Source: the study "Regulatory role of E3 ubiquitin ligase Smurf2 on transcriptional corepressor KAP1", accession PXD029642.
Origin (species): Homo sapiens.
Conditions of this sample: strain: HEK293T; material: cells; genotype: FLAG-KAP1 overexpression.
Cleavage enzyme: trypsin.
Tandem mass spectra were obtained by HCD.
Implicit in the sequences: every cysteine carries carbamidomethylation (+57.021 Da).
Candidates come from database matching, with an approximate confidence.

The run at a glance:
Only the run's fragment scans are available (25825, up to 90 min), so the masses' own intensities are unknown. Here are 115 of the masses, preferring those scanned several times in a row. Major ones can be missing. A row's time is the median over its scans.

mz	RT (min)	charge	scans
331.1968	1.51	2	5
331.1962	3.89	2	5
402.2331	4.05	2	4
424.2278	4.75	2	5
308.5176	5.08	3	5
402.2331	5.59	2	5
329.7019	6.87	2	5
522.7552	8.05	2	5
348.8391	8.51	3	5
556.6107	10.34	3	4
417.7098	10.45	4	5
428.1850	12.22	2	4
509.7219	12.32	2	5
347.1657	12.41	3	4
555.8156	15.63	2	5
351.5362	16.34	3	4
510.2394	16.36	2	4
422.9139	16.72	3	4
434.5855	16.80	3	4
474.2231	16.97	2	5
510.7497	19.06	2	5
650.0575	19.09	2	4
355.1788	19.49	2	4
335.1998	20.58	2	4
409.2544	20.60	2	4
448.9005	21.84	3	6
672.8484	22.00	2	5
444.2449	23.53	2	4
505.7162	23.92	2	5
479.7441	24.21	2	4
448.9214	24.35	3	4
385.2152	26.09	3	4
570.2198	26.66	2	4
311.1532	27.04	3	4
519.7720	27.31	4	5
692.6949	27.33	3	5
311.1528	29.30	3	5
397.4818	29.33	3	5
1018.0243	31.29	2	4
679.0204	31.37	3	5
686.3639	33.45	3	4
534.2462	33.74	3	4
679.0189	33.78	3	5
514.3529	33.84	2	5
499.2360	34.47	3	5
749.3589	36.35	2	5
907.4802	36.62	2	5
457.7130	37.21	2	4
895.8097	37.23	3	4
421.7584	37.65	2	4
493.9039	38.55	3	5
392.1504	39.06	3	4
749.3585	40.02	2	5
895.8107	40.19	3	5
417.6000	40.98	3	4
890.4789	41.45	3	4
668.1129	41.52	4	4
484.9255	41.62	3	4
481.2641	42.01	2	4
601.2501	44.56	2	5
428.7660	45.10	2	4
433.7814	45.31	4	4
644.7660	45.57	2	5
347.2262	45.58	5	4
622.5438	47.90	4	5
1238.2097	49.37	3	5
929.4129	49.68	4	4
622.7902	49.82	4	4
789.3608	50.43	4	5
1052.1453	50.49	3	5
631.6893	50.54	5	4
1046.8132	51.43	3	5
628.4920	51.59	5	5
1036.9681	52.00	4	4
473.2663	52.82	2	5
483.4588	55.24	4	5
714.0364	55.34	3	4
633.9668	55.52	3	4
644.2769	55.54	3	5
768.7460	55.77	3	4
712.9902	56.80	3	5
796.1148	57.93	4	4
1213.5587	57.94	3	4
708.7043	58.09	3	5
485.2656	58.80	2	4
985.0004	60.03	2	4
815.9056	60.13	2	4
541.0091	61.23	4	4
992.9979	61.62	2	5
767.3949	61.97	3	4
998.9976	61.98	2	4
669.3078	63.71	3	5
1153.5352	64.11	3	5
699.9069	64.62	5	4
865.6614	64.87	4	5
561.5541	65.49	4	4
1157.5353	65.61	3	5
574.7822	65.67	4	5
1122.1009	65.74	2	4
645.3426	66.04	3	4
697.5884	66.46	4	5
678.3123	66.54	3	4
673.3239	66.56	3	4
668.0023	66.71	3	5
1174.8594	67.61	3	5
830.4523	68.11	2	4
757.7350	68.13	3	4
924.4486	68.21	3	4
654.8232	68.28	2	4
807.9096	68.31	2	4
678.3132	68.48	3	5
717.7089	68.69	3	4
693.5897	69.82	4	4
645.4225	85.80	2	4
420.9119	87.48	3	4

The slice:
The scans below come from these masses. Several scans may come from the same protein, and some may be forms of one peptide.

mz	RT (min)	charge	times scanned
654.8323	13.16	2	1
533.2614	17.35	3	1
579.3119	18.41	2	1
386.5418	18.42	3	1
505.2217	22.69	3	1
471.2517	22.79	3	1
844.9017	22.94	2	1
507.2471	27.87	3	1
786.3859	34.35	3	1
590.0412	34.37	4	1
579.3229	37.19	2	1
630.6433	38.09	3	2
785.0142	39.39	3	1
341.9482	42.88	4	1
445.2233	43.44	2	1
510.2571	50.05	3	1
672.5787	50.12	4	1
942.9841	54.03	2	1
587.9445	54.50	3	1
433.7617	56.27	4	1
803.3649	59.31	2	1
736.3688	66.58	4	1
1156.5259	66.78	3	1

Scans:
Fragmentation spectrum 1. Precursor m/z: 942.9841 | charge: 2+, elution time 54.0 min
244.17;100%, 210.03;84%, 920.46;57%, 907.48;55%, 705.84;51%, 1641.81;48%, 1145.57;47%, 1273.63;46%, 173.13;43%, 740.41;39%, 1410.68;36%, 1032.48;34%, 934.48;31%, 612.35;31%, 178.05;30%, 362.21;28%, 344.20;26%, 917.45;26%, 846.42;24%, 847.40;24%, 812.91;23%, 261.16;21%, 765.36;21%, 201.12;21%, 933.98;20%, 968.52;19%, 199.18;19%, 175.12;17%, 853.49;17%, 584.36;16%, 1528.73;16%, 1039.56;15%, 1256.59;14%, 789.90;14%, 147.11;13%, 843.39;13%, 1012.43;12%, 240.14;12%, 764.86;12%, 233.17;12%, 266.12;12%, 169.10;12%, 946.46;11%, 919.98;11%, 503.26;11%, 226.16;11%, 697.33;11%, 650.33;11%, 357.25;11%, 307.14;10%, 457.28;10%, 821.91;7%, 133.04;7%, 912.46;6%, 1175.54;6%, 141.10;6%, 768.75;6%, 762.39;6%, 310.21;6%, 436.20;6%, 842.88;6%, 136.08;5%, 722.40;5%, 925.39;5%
Suggested sequence: LFTIHQIDACTNNLPK, near certain
From: E3 ubiquitin-protein ligase SMURF2 (SMURF2, Q9HAU4)
Explained peaks:
244.17 y2
705.84 y12²⁺
1641.81 b14
1145.57 y10
1273.63 y11
740.41 b6
1410.68 y12
1032.48 y9
934.48 prec-NH3²⁺
612.35 b5
362.21 b3
344.20 b3-H2O
917.45 y8
846.42 y7
812.91 y14²⁺
261.16 b2
933.98 prec-H2O²⁺
968.52 b8
853.49 b7
584.36 a5
1528.73 b13
1039.56 b9
1256.59 y11-NH3
147.11 y1
764.86 b13²⁺
233.17 a2
266.12 HQ internal
226.16 y2-H2O
697.33 y12-NH3²⁺
357.25 y3
457.28 b4-H2O
133.04 Imm-C(cam)
762.39 y13²⁺
722.40 b6-H2O

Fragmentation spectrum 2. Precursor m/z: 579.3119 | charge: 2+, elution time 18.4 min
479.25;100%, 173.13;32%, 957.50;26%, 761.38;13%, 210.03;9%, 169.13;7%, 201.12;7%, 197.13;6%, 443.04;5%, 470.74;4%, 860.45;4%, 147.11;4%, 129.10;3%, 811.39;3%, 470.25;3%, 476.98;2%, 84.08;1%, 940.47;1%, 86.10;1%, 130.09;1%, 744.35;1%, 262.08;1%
Suggested sequence: SIPVNEENKK, very likely
From: E3 ubiquitin-protein ligase SMURF2 (SMURF2, Q9HAU4)
Explained peaks:
479.25 y8²⁺
173.13 a2
957.50 y8
761.38 y6
169.13 PV-CO internal
201.12 b2
197.13 PV internal
470.74 y8-NH3²⁺
860.45 y7
147.11 y1
129.10 y1-H2O
470.25 y8-H2O²⁺
84.08 Imm-K-NH3
940.47 y8-NH3
86.10 Imm-L/I
130.09 y1-NH3
744.35 y6-NH3

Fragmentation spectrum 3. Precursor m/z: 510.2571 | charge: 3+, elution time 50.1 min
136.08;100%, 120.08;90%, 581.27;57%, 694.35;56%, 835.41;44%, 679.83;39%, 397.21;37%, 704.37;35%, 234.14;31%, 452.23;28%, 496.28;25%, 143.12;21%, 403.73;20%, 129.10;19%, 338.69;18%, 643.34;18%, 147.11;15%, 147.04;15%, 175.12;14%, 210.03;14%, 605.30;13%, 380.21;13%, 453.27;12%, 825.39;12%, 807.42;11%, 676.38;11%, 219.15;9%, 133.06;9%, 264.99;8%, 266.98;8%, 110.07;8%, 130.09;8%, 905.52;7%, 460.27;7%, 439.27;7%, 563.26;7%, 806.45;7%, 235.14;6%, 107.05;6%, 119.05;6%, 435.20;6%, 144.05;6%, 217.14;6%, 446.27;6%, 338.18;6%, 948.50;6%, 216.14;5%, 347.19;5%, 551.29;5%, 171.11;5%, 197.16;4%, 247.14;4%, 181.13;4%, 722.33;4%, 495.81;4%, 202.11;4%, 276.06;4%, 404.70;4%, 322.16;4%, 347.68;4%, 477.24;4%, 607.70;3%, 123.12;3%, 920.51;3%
Suggested sequence: GLYRDVMLENYR, near certain
From: Zinc finger protein 30 (ZNF30, P17039)
Explained peaks:
136.08 Imm-Y
581.27 y4
694.35 y5
835.41 b7
679.83 y10²⁺
704.37 b6
452.23 y3
143.12 a2
175.12 y1
605.30 b5
825.39 y6
807.42 a7
676.38 a6
563.26 y4-H2O
435.20 y3-NH3
338.18 y2
948.50 b8
171.11 b2
347.68 y5²⁺

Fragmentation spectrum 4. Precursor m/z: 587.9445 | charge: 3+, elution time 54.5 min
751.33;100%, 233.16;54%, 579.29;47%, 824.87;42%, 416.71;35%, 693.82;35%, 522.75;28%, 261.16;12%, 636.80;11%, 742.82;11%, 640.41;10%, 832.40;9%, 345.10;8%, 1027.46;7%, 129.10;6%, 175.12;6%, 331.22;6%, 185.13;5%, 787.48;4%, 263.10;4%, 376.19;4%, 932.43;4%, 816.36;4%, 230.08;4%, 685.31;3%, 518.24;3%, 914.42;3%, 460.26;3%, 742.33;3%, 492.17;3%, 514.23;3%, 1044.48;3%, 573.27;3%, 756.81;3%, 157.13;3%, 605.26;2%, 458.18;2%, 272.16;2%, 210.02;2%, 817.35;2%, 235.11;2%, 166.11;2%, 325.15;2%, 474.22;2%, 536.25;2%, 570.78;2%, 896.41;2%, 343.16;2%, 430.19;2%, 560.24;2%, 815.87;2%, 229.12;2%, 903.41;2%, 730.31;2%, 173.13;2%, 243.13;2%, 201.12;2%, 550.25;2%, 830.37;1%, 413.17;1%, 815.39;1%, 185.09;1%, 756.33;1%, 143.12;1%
Suggested sequence: LFDNDLPDGWEERR, near certain
From: E3 ubiquitin-protein ligase SMURF2 (SMURF2, Q9HAU4)
Explained peaks:
751.33 y12²⁺
233.16 a2
579.29 y9²⁺
824.87 y13²⁺
416.71 y6²⁺
693.82 y11²⁺
522.75 y8²⁺
261.16 b2
636.80 y10²⁺
742.82 y12-NH3²⁺
832.40 y6
345.10 DND internal
1027.46 y8-NH3
175.12 y1
331.22 y2
263.10 FD internal
376.19 b3
230.08 DN internal
685.31 y11-NH3²⁺
460.26 y3
742.33 y12-H2O²⁺
492.17 FDND internal
514.23 y8-NH3²⁺
1044.48 y8
605.26 b5
458.18 DNDL internal
235.11 FD-CO internal
166.11 y2²⁺
474.22 y7²⁺
343.16 NDL internal
815.87 y13-H2O²⁺
229.12 DL internal
201.12 DL-CO internal
550.25 y13³⁺
815.39 b7

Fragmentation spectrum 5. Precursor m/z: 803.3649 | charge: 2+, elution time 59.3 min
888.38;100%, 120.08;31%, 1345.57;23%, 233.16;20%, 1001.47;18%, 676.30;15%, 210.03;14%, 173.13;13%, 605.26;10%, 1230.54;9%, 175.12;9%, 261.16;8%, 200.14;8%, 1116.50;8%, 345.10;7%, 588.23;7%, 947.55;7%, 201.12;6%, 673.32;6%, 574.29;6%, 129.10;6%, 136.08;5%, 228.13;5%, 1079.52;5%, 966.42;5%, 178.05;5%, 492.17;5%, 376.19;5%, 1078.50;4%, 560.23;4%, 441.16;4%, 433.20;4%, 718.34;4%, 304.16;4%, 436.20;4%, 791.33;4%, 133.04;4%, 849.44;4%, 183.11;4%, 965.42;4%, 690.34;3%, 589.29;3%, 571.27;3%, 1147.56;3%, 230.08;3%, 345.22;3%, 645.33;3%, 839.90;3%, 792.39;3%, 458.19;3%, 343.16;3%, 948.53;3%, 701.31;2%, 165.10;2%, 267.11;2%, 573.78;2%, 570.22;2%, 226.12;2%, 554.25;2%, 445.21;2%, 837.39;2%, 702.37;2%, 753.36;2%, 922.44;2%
Against scan 4, the neutral mass is about 156.10 Da lighter. Shared peaks include scan 4's b2, b3, b5 and y1. Moved by the same mass: that scan's y3 to 304.16 (y2 here), y6 to 676.30 (y5 here), y8 to 888.38 (y7 here).
Suggested sequence: LFDNDLPDGWEER, near certain
From: E3 ubiquitin-protein ligase SMURF2 (SMURF2, Q9HAU4)
Explained peaks:
888.38 y7
120.08 Imm-F
1345.57 y11
233.16 a2
1001.47 y8
676.30 y5
605.26 b5
1230.54 y10
175.12 y1
261.16 b2
1116.50 y9
345.10 DND internal
588.23 b5-NH3
492.17 FDND internal
376.19 b3
433.20 y3
718.34 b6
304.16 y2
791.33 y6
690.34 a6
230.08 DN internal
458.19 DNDL internal
343.16 NDL internal
701.31 b6-NH3

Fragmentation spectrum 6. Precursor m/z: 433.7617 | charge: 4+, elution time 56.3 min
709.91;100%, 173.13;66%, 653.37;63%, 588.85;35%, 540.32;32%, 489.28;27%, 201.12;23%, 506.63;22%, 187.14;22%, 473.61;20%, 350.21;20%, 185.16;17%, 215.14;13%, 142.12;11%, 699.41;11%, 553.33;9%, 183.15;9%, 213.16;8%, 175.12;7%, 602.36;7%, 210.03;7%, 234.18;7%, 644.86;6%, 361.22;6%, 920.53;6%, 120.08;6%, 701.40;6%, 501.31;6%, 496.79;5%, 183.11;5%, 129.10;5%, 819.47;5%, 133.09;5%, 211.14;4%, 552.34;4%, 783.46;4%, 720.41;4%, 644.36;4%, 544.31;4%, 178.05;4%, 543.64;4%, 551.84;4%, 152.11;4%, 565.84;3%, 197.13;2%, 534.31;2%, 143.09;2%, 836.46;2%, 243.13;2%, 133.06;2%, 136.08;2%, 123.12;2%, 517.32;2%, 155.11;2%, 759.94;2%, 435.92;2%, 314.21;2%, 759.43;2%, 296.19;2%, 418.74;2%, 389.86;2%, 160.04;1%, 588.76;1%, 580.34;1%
Suggested sequence: ITVLEALRHPIQVSR, near certain
From: ATPase family AAA domain-containing protein 3A (ATAD3A, Q9NVI7) (or a close relative)
Explained peaks:
709.91 y12²⁺
173.13 TV-CO internal
653.37 y11²⁺
588.85 y10²⁺
540.32 y14³⁺
489.28 y4
201.12 TV internal
506.63 y13³⁺
187.14 a2
473.61 y12³⁺
350.21 y6²⁺
185.16 VL-CO internal
215.14 b2
699.41 y6
553.33 y9²⁺
183.15 PI-CO internal
213.16 VL internal
175.12 y1
602.36 y5
644.86 y11-NH3²⁺
361.22 y3
701.40 y12-NH3²⁺
496.79 y8²⁺
183.11 TV-H2O internal
211.14 PI internal
644.36 y11-H2O²⁺
565.84 b10²⁺
197.13 b2-H2O
836.46 y7
243.13 LE internal
435.92 y11³⁺
314.21 b3
296.19 b3-H2O
418.74 y7²⁺
580.34 y10-NH3²⁺

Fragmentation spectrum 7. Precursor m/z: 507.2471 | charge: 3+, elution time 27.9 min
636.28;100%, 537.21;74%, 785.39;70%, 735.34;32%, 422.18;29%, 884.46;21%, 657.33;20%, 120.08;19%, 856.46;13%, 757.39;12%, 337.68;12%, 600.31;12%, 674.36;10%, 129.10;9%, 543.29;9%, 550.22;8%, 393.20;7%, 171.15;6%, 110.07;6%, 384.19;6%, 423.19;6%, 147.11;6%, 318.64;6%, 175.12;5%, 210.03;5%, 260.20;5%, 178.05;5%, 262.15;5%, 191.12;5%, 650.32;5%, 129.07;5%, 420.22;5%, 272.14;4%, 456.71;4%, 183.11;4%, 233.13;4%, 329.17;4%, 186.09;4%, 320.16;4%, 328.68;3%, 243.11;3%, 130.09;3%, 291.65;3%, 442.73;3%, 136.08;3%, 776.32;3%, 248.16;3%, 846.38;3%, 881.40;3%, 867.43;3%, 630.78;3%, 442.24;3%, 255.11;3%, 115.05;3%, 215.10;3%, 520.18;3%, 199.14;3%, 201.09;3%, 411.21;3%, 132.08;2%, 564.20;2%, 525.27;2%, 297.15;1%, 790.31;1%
Suggested sequence: DRIGTGGQVVDCSR, near certain
From: E3 ubiquitin-protein ligase SMURF2 (SMURF2, Q9HAU4)
Explained peaks:
636.28 y5
537.21 y4
785.39 b8
735.34 y6
422.18 y3
884.46 b9
657.33 b7
856.46 a9
757.39 a8
600.31 b6
543.29 b5
393.20 b8²⁺
171.15 VV-CO internal
384.19 b8-H2O²⁺
318.64 y5²⁺
175.12 y1
262.15 y2
272.14 b2
329.17 b7²⁺
186.09 GQ internal
320.16 b7-H2O²⁺
243.11 GGQ internal
291.65 b6-H2O²⁺
442.73 b9²⁺
846.38 y7-NH3
867.43 b9-NH3
442.24 b4
255.11 b2-NH3
115.05 GG internal
215.10 VD internal
520.18 y4-NH3
199.14 VV internal
525.27 b5-H2O

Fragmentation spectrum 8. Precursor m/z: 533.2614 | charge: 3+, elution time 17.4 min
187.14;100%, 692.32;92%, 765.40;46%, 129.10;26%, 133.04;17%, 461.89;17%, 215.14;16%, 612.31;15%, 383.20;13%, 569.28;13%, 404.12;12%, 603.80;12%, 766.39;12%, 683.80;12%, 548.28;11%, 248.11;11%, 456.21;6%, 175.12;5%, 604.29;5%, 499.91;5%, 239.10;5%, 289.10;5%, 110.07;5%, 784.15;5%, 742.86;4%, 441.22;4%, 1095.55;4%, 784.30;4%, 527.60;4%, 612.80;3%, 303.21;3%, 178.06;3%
Suggested sequence: TLCQDSKPVQHER, near certain
From: Zinc finger protein 30 (ZNF30, P17039)
Explained peaks:
187.14 a2
692.32 y11²⁺
765.40 y6
133.04 Imm-C(cam)
461.89 y11³⁺
215.14 b2
612.31 y10²⁺
383.20 y6²⁺
569.28 y4
404.12 CQD internal
603.80 y10-NH3²⁺
683.80 y11-NH3²⁺
548.28 y9²⁺
175.12 y1
289.10 CQ internal
110.07 Imm-H
441.22 y3
1095.55 y9

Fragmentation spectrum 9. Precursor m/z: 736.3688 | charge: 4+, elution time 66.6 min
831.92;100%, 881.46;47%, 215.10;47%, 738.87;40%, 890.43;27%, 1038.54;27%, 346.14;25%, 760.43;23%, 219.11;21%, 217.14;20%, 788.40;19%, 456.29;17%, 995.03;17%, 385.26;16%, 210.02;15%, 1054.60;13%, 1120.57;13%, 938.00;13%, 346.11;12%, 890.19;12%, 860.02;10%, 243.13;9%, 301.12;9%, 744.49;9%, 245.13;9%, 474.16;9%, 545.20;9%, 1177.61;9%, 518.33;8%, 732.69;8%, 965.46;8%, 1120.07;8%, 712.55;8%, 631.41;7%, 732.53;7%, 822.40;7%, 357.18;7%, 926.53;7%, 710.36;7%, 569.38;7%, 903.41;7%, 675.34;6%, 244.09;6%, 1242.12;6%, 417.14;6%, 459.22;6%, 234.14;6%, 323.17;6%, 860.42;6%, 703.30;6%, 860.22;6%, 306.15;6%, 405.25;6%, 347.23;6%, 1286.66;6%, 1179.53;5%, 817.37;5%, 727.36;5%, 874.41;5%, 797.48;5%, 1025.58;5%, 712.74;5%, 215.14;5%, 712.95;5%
Suggested sequence: DVMLENYSNLVSVGYCAHKPEVIFR picked at isotope +2, very likely
From: Zinc finger protein 33B (ZNF33B, Q06732)
Explained peaks:
831.92 y14²⁺
881.46 y15²⁺
215.10 b2
738.87 y12²⁺
1038.54 y18²⁺
346.14 b3
760.43 y6
217.14 ML-CO internal
788.40 y13²⁺
995.03 y17²⁺
1120.57 y19²⁺ 13C
938.00 y16²⁺
243.13 LE internal
245.13 ML internal
1120.07 y19²⁺
357.18 LEN internal
710.36 y11²⁺
244.09 EN internal
459.22 b4
1179.53 b10
1025.58 y8
215.14 LE-CO internal

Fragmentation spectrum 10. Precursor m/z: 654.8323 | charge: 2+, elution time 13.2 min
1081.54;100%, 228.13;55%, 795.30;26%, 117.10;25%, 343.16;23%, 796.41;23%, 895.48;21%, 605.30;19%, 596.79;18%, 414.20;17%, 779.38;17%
Suggested sequence: VQDAVQQHQQK, very likely
From: ATPase family AAA domain-containing protein 3A (ATAD3A, Q9NVI7)
Explained peaks:
1081.54 y9
228.13 b2
343.16 b3
796.41 y6
895.48 y7
605.30 y10²⁺
596.79 y10-NH3²⁺
414.20 b4
779.38 y6-NH3

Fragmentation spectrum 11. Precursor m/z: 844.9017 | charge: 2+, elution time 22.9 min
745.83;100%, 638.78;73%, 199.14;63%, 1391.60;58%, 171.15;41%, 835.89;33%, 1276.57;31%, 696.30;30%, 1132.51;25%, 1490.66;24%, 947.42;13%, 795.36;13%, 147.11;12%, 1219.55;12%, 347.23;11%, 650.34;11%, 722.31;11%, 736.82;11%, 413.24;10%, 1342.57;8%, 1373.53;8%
Suggested sequence: VVVDGSGQCHSTDTVK, near certain
From: E3 ubiquitin-protein ligase SMURF2 (SMURF2, Q9HAU4)
Explained peaks:
745.83 y14²⁺
638.78 y12²⁺
199.14 b2
1391.60 y13
171.15 a2
835.89 prec-H2O²⁺
1276.57 y12
696.30 y13²⁺
1132.51 y10
1490.66 y14
947.42 y8
795.36 y15²⁺
147.11 y1
1219.55 y11
347.23 y3
650.34 y6
722.31 b14²⁺
736.82 y14-H2O²⁺
413.24 b4
1342.57 b13

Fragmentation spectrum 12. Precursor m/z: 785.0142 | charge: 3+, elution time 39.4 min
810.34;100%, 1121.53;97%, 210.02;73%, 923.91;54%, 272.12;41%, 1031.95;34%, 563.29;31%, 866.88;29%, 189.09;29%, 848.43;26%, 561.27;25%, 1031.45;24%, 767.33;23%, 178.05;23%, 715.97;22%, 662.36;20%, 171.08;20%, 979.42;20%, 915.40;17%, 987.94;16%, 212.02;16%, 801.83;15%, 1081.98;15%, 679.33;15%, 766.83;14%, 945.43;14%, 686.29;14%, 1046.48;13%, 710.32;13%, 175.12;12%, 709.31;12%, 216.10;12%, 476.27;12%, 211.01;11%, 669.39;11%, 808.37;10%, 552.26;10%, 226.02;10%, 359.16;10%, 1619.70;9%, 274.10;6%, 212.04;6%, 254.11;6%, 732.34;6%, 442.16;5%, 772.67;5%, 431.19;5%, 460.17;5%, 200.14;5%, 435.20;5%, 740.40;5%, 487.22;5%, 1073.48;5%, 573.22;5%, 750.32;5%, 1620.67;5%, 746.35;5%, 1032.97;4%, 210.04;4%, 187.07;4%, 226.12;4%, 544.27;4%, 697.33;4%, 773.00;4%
Suggested sequence: STTSQNISDENQTHEMIMER picked at isotope +2, near certain
From: Zinc finger protein 713 (ZNF713, Q8N859)
Explained peaks:
810.34 y13²⁺
923.91 y15²⁺
272.12 b3-H2O
1031.95 y17²⁺ 13C
866.88 y14²⁺
189.09 b2
1031.45 y17²⁺
767.33 y12²⁺ 13C
171.08 b2-H2O
979.42 y16-NH3²⁺
915.40 y15-NH3²⁺
987.94 y16²⁺
801.83 y13-NH3²⁺
1081.98 y18²⁺
679.33 y5
766.83 y12²⁺
945.43 y7
1046.48 y8
175.12 y1
709.31 y11²⁺
216.10 SQ internal
808.37 y6
359.16 b4-H2O
1619.70 y13
732.34 b7
431.19 TSQN internal
435.20 y3
487.22 b5-H2O

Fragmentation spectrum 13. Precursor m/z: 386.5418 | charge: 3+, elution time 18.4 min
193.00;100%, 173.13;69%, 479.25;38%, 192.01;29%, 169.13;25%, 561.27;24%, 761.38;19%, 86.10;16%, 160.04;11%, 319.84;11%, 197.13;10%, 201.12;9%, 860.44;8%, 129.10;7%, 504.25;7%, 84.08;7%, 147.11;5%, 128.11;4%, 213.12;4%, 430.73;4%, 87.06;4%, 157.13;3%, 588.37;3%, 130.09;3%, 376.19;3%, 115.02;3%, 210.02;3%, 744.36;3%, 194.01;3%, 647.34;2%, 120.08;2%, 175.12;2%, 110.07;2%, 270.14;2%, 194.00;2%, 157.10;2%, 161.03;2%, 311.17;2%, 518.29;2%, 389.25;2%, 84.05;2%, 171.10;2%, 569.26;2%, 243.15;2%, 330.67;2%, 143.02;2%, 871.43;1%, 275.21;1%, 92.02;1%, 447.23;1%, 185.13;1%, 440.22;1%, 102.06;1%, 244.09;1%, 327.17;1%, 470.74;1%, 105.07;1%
The same neutral mass as scan 2, in a different charge state and at about the same time. Shared peaks include scan 2's b2, y1, y6, y7 and y8²⁺.
Suggested sequence: SIPVNEENKK, near certain
From: E3 ubiquitin-protein ligase SMURF2 (SMURF2, Q9HAU4)
Explained peaks:
173.13 a2
479.25 y8²⁺
761.38 y6
86.10 Imm-L/I
319.84 y8³⁺
201.12 b2
860.44 y7
129.10 y1-H2O
84.08 Imm-K-NH3
147.11 y1
430.73 y7²⁺
87.06 Imm-N
130.09 y1-NH3
744.36 y6-NH3
647.34 y5
311.17 PVN internal
518.29 y4
389.25 y3
84.05 Imm-E-H2O
569.26 PVNEE internal
275.21 y2
440.22 PVNE internal
102.06 Imm-E
470.74 y8-NH3²⁺

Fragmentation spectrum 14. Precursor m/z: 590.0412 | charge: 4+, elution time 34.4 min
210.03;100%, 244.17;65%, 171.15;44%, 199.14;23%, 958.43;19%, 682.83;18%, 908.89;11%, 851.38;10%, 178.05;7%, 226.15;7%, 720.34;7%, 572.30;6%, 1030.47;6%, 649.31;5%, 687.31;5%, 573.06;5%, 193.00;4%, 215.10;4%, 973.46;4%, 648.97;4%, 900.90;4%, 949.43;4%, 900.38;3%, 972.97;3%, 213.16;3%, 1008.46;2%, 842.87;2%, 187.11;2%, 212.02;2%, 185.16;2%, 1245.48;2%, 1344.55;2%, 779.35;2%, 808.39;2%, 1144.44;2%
Against scan 11, this peptide measures about 668.35 Da heavier. Recurring here: that scan's b2. Moved by the same mass, divided by the ion's charge: that scan's y12²⁺ to 972.97 (y18²⁺ here), y13²⁺ to 1030.47 (y19²⁺ here).
Suggested sequence: VVVDGSGQCHSTDTVKNTLDPK, toss-up
From: E3 ubiquitin-protein ligase SMURF2 (SMURF2, Q9HAU4), if the peptide is right
Explained peaks:
244.17 y2
171.15 a2
199.14 b2
226.15 y2-H2O
720.34 y20³⁺
1030.47 y19²⁺
649.31 y18³⁺ 13C
687.31 y19³⁺
215.10 VD internal
648.97 y18³⁺
972.97 y18²⁺
187.11 VD-CO internal
808.39 y14²⁺

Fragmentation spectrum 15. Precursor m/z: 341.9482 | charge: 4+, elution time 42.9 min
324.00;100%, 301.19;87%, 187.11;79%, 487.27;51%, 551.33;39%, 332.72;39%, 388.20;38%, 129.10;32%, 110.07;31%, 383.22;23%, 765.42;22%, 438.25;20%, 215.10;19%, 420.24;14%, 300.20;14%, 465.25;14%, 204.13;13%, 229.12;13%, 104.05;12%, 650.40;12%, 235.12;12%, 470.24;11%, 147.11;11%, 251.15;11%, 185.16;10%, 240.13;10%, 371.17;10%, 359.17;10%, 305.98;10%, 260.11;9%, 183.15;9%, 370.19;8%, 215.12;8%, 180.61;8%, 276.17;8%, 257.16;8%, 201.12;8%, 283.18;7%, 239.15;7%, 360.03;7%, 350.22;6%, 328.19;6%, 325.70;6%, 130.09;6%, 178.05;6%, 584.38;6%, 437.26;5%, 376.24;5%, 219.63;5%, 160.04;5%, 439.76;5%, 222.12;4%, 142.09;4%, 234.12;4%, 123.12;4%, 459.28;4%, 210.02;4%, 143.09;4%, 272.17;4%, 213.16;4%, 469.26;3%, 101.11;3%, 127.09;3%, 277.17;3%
Suggested sequence: KQMVIDVLHPGK, near certain
From: Small ribosomal subunit protein eS24 (RPS24, P62847)
Explained peaks:
301.19 y3
187.11 y2-NH3
487.27 b4
551.33 y5
388.20 b3
129.10 y1-H2O
110.07 Imm-H
383.22 y7²⁺
765.42 y7
438.25 y4
215.10 DV internal
420.24 y4-H2O
465.25 DVLH internal
204.13 y2
229.12 ID internal
104.05 Imm-M
650.40 y6
235.12 HP internal
470.24 b4-NH3
147.11 y1
251.15 LH internal
185.16 VI-CO internal
240.13 b2-NH3
371.17 b3-NH3
359.17 QMV internal
260.11 QM internal
370.19 b3-H2O
276.17 y5²⁺
257.16 b2
201.12 ID-CO internal
283.18 y3-H2O
239.15 b2-H2O
350.22 VLH internal
328.19 VID internal
325.70 y6²⁺
130.09 y1-NH3
219.63 y4²⁺
439.76 y8²⁺
459.28 a4
213.16 VI internal
469.26 b4-H2O
101.11 a1

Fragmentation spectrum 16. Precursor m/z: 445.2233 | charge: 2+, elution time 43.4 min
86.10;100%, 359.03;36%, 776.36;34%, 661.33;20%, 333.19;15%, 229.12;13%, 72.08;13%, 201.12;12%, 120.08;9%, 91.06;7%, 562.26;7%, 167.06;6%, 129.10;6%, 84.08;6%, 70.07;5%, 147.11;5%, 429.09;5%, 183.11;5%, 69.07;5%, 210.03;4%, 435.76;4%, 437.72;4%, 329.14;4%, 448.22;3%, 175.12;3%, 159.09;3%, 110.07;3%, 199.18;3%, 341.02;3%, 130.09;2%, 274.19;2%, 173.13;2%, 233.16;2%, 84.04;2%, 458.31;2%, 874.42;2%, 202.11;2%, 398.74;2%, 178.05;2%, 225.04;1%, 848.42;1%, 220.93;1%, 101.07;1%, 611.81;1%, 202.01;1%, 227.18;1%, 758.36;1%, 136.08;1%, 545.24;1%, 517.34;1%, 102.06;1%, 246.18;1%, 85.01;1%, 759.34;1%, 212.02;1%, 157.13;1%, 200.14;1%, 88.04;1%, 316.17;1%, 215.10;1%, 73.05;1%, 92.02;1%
Suggested sequence: IDVNDWK, near certain
From: E3 ubiquitin-protein ligase SMURF2 (SMURF2, Q9HAU4)
Explained peaks:
86.10 Imm-L/I
776.36 y6
661.33 y5
333.19 y2
229.12 b2
72.08 Imm-V
201.12 a2
562.26 y4
129.10 y1-H2O
84.08 Imm-K-NH3
147.11 y1
329.14 DVN internal
448.22 y3
159.09 Imm-W
130.09 y1-NH3
545.24 y4-NH3
88.04 Imm-D
316.17 y2-NH3
215.10 DV internal

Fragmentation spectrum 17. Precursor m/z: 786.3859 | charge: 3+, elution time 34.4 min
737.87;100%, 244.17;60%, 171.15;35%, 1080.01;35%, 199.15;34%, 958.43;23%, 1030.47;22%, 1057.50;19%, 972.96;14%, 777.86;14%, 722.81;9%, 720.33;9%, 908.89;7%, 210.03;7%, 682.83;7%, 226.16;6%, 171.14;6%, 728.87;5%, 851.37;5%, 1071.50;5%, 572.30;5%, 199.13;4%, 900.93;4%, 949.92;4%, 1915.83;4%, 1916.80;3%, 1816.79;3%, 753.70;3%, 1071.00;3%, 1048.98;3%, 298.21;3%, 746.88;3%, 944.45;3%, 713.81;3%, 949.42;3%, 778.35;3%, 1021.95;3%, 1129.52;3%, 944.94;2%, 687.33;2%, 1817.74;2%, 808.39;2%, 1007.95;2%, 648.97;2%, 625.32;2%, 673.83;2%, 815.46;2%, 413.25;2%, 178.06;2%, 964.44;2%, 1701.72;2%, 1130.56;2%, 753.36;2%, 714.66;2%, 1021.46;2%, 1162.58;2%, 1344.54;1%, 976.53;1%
Compared with scan 11, this peptide measures about 668.35 Da heavier. The peaks in common include scan 11's b4. Shifted by that mass, divided by the ion's charge: scan 11's y1 to 815.46 (y7 here), y12²⁺ to 972.96 (y18²⁺ here), y13²⁺ to 1030.47 (y19²⁺ here), y14²⁺ to 1080.01 (y20²⁺ here), y15²⁺ to 1129.52 (y21²⁺ here).
Suggested sequence: VVVDGSGQCHSTDTVKNTLDPK, very likely
From: E3 ubiquitin-protein ligase SMURF2 (SMURF2, Q9HAU4)
Explained peaks:
244.17 y2
1080.01 y20²⁺
1030.47 y19²⁺
1057.50 b20²⁺
972.96 y18²⁺
720.33 y20³⁺
1071.50 y20-NH3²⁺
900.93 y16²⁺
1071.00 y20-H2O²⁺
1048.98 b20-NH3²⁺
298.21 b3
944.45 y17²⁺
713.81 b14-NH3²⁺
1021.95 y19-NH3²⁺
1129.52 y21²⁺
808.39 y14²⁺
815.46 y7
413.25 b4
964.44 y18-NH3²⁺
1021.46 b10-H2O

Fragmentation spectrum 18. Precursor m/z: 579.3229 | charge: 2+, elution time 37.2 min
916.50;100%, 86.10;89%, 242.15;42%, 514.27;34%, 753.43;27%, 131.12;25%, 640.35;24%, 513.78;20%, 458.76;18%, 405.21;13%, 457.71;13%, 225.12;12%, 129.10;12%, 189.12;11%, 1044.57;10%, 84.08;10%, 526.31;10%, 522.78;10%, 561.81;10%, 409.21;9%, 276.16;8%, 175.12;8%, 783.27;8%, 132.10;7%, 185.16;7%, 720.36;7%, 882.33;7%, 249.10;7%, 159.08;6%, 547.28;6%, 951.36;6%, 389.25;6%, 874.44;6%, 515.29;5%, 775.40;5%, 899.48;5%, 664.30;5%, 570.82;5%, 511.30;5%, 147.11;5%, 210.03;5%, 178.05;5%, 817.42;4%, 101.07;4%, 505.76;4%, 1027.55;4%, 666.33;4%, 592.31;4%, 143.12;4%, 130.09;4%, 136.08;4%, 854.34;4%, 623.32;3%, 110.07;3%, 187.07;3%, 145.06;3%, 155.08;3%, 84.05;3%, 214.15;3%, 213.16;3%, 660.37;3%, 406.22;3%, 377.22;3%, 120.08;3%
Suggested sequence: IQYLNHITR, near certain
From: E3 ubiquitin-protein ligase SMURF2 (SMURF2, Q9HAU4)
Explained peaks:
916.50 y7
86.10 Imm-L/I
242.15 b2
514.27 y8-NH3²⁺
753.43 y6
640.35 y5
513.78 y8-H2O²⁺
458.76 y7²⁺
405.21 b3
225.12 b2-NH3
1044.57 y8
526.31 y4
522.78 y8²⁺
175.12 y1
389.25 y3
899.48 y7-NH3
570.82 prec-NH3²⁺
101.07 Imm-Q
136.08 Imm-Y
623.32 y5-NH3
110.07 Imm-H
84.05 Imm-Q-NH3
214.15 a2
377.22 y6²⁺

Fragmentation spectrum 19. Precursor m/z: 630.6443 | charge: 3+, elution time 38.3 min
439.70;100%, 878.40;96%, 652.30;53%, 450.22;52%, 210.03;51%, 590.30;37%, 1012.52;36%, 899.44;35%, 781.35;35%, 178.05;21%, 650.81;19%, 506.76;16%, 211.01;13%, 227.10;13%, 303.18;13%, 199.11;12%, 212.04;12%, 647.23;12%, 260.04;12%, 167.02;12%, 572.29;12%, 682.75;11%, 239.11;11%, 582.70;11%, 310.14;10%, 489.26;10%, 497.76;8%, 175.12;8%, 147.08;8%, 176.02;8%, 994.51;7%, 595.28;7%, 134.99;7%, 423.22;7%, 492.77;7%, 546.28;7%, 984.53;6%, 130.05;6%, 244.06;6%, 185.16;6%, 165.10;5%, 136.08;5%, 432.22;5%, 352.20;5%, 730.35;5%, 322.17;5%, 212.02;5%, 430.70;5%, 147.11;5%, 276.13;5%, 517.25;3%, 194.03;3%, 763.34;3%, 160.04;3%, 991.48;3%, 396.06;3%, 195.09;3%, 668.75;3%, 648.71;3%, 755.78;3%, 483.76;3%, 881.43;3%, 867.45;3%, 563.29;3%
Suggested sequence: THLHTPPDLPEGYEQR, near certain
From: E3 ubiquitin-protein ligase SMURF2 (SMURF2, Q9HAU4)
Explained peaks:
439.70 y7²⁺
878.40 y7
652.30 y5
450.22 b8²⁺
590.30 b5
1012.52 b9
899.44 b8
781.35 y6
650.81 y11²⁺
506.76 b9²⁺
227.10 PE internal
303.18 y2
199.11 TP internal
572.29 b5-H2O
239.11 b2
310.14 PPD internal
489.26 b4
497.76 b9-H2O²⁺
175.12 y1
994.51 b9-H2O
595.28 y4
423.22 PPDL internal
546.28 b10-H2O²⁺
984.53 a9
136.08 Imm-Y
432.22 y3
352.20 b3
430.70 y7-H2O²⁺
763.34 y6-H2O
991.48 y8

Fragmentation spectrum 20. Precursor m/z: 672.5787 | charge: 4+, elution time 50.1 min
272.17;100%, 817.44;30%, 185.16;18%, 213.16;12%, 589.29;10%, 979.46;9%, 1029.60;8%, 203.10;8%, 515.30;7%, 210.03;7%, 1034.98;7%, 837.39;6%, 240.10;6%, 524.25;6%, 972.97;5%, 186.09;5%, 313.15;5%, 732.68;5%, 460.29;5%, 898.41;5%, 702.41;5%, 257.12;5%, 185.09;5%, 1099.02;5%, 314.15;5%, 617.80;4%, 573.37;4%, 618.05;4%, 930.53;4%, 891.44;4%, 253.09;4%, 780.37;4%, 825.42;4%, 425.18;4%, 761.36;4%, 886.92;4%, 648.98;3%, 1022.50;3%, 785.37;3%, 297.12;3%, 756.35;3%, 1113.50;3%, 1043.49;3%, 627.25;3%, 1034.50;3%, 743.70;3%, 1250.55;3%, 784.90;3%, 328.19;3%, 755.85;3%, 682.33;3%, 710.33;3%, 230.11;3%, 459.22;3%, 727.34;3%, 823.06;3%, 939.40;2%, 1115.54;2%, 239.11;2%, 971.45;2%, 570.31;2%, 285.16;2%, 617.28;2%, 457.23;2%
Suggested sequence: TTQQGQVYFLHTQTGVSTWHDPR, very likely
From: E3 ubiquitin-protein ligase SMURF2 (SMURF2, Q9HAU4)
Explained peaks:
272.17 y2
979.46 y8-H2O
203.10 b2
837.39 b15-NH3²⁺
524.25 y4
972.97 y16²⁺
186.09 QG internal
313.15 b3-H2O
898.41 y7
257.12 QQ internal
185.09 b2-H2O
314.15 QQG internal
891.44 y15²⁺
253.09 HD internal
761.36 y13²⁺
886.92 b16-NH3²⁺
648.98 y16³⁺
1022.50 y17²⁺
743.70 y19³⁺
710.33 y5
230.11 TQ internal
459.22 b4
239.11 HT internal
285.16 GQV internal

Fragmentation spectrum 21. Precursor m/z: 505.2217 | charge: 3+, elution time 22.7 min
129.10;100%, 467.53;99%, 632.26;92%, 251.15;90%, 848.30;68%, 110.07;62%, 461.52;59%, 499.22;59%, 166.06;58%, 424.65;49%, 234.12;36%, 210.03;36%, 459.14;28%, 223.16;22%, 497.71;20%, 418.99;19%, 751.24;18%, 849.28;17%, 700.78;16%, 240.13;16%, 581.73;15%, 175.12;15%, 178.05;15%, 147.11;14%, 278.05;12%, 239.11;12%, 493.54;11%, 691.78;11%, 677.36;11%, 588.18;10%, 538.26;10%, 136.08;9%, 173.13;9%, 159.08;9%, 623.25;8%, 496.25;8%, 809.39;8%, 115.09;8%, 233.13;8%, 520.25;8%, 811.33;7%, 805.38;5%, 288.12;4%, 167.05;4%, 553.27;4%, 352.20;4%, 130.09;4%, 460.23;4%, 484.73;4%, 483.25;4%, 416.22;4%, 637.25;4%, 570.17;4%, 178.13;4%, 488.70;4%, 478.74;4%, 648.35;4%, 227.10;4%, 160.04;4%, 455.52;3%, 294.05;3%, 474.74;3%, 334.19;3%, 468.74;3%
Suggested sequence: IHTGEKPYECNK + a potassium ion in place of a proton (+37.956 Da) (site open), very likely
From: Zinc finger protein 30 (ZNF30, P17039) (or a close relative)
Explained peaks:
129.10 y1-H2O
467.53 y11³⁺
632.26 y10²⁺
251.15 b2
848.30 y6
110.07 Imm-H
499.22 prec-H2O³⁺
424.65 y6²⁺
223.16 a2
751.24 y5
700.78 y11²⁺
581.73 y9²⁺
147.11 y1
239.11 HT internal
691.78 y11-H2O²⁺
588.18 y4
538.26 b5
136.08 Imm-Y
159.08 TG internal
623.25 y10-H2O²⁺
520.25 b5-H2O
288.12 TGE internal
352.20 b3
130.09 y1-NH3
416.22 TGEK internal
570.17 y4-H2O
488.70 y7²⁺
648.35 b6-H2O
334.19 b3-H2O

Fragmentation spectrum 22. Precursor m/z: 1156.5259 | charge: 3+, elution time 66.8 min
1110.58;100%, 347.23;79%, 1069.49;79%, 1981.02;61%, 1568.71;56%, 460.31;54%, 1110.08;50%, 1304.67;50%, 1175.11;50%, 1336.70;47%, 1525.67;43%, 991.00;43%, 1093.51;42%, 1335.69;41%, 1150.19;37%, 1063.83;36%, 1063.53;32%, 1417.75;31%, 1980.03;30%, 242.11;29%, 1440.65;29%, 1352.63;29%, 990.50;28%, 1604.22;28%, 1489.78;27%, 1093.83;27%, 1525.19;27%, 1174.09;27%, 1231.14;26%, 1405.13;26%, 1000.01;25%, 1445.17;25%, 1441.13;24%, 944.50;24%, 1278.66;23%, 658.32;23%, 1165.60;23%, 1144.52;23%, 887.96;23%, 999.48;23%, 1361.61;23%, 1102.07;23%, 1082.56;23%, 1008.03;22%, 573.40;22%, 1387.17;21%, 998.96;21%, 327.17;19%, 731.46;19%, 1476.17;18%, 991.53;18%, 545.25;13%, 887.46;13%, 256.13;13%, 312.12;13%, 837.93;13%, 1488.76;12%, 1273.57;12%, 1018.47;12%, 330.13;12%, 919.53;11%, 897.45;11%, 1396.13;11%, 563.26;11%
Suggested sequence: RGSDELFSTCVTN(+0.98)GPFIM(+15.99)SSNSASAANGNDSKK picked at isotope +1, toss-up
From: Polypyrimidine tract-binding protein 1 (PTBP1, P26599), if the peptide is right
Explained peaks:
1525.67 b14
1150.19 prec-H2O³⁺
1405.13 y27²⁺
658.32 b6
1273.57 b24-NH3²⁺
1396.13 y27-H2O²⁺

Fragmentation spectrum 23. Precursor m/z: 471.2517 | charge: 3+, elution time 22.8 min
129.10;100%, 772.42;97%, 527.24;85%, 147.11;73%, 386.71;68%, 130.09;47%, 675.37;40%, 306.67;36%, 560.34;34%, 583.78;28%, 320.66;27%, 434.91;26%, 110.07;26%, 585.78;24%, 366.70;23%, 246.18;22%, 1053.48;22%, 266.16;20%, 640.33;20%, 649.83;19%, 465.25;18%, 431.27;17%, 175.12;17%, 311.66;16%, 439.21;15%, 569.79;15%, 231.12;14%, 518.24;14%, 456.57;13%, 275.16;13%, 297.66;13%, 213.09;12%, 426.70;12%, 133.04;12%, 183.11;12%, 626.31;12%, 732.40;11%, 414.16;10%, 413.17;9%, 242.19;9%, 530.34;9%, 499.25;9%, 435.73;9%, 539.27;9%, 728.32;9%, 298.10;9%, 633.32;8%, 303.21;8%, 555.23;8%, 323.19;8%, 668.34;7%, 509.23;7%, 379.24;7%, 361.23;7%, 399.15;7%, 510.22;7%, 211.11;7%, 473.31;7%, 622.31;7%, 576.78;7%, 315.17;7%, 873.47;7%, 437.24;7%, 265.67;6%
Suggested sequence: LKHCTPDSNIVK, near certain
From: E3 ubiquitin-protein ligase SMURF2 (SMURF2, Q9HAU4)
Explained peaks:
129.10 y1-H2O
772.42 y7
527.24 b9²⁺
147.11 y1
386.71 y7²⁺
130.09 y1-NH3
675.37 y6
560.34 y5
583.78 b10²⁺
320.66 b5²⁺
110.07 Imm-H
585.78 y10²⁺
246.18 y2
1053.48 b9
640.33 b5
649.83 y11²⁺
465.25 prec-H2O³⁺
311.66 b5-H2O²⁺
518.24 b9-H2O²⁺
213.09 PD internal
426.70 b7²⁺
133.04 Imm-C(cam)
626.31 PDSNIV internal
414.16 PDSN internal
242.19 b2
539.27 b4
298.10 HC internal
633.32 b11²⁺
379.24 b3
361.23 b3-H2O
399.15 HCT internal
473.31 y4
622.31 b5-H2O
576.78 y10-H2O²⁺
315.17 SNI internal
873.47 y8
437.24 y8²⁺

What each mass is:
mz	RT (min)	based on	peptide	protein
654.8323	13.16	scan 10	VQDAVQQHQQK	ATAD3A
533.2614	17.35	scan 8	TLCQDSKPVQHER	ZNF30
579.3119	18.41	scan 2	SIPVNEENKK	SMURF2
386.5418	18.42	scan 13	SIPVNEENKK	SMURF2
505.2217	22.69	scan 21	IHTGEKPYECNK with a potassium ion in place of a proton (+37.956 Da); the site is not settled	ZNF30 (or a close relative)
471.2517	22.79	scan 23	LKHCTPDSNIVK	SMURF2
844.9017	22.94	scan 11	VVVDGSGQCHSTDTVK	SMURF2
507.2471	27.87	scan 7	DRIGTGGQVVDCSR	SMURF2
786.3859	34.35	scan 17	VVVDGSGQCHSTDTVKNTLDPK	SMURF2
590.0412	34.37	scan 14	VVVDGSGQCHSTDTVKNTLDPK (uncertain)	SMURF2, if the peptide is right
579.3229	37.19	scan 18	IQYLNHITR	SMURF2
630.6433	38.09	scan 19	THLHTPPDLPEGYEQR	SMURF2
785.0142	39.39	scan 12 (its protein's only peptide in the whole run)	STTSQNISDENQTHEMIMER picked at isotope +2	ZNF713 (rests on one peptide)
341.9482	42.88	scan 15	KQMVIDVLHPGK	RPS24
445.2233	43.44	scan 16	IDVNDWK	SMURF2
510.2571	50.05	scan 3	GLYRDVMLENYR	ZNF30
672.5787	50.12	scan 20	TTQQGQVYFLHTQTGVSTWHDPR	SMURF2
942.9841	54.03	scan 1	LFTIHQIDACTNNLPK	SMURF2
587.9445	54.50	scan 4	LFDNDLPDGWEERR	SMURF2
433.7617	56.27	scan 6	ITVLEALRHPIQVSR	ATAD3A (or a close relative)
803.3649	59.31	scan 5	LFDNDLPDGWEER	SMURF2
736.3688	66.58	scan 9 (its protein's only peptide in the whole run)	DVMLENYSNLVSVGYCAHKPEVIFR picked at isotope +2	ZNF33B (rests on one peptide)
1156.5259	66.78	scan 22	RGSDELFSTCVTN(+0.98)GPFIM(+15.99)SSNSASAANGNDSKK picked at isotope +1 (only a guess)	PTBP1, if the peptide is right

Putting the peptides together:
- Scans 1, 2, 4, 5, 7, 11, 13, 16, 17, 18, 19, 20 and 23: 12 peptides of E3 ubiquitin-protein ligase SMURF2 (SMURF2, Q9HAU4). These scans cover residues 39-60, 140-167, 173-181, 245-283, 570-579, 632-638, 643-654 and 697-712 of its 748 residues. Scan 14 may belong here too.
- Scans 3, 8 and 21: 3 peptides of Zinc finger protein 30 (ZNF30, P17039). These scans cover residues 37-48, 128-140 and 533-544 of its 623 residues. 1 of the peptides could also come from a close relative.
- Scans 6 and 10: 2 peptides of ATPase family AAA domain-containing protein 3A (ATAD3A, Q9NVI7). These scans cover residues 291-305 and 558-568 of its 586 residues. 1 of the peptides could also come from a close relative.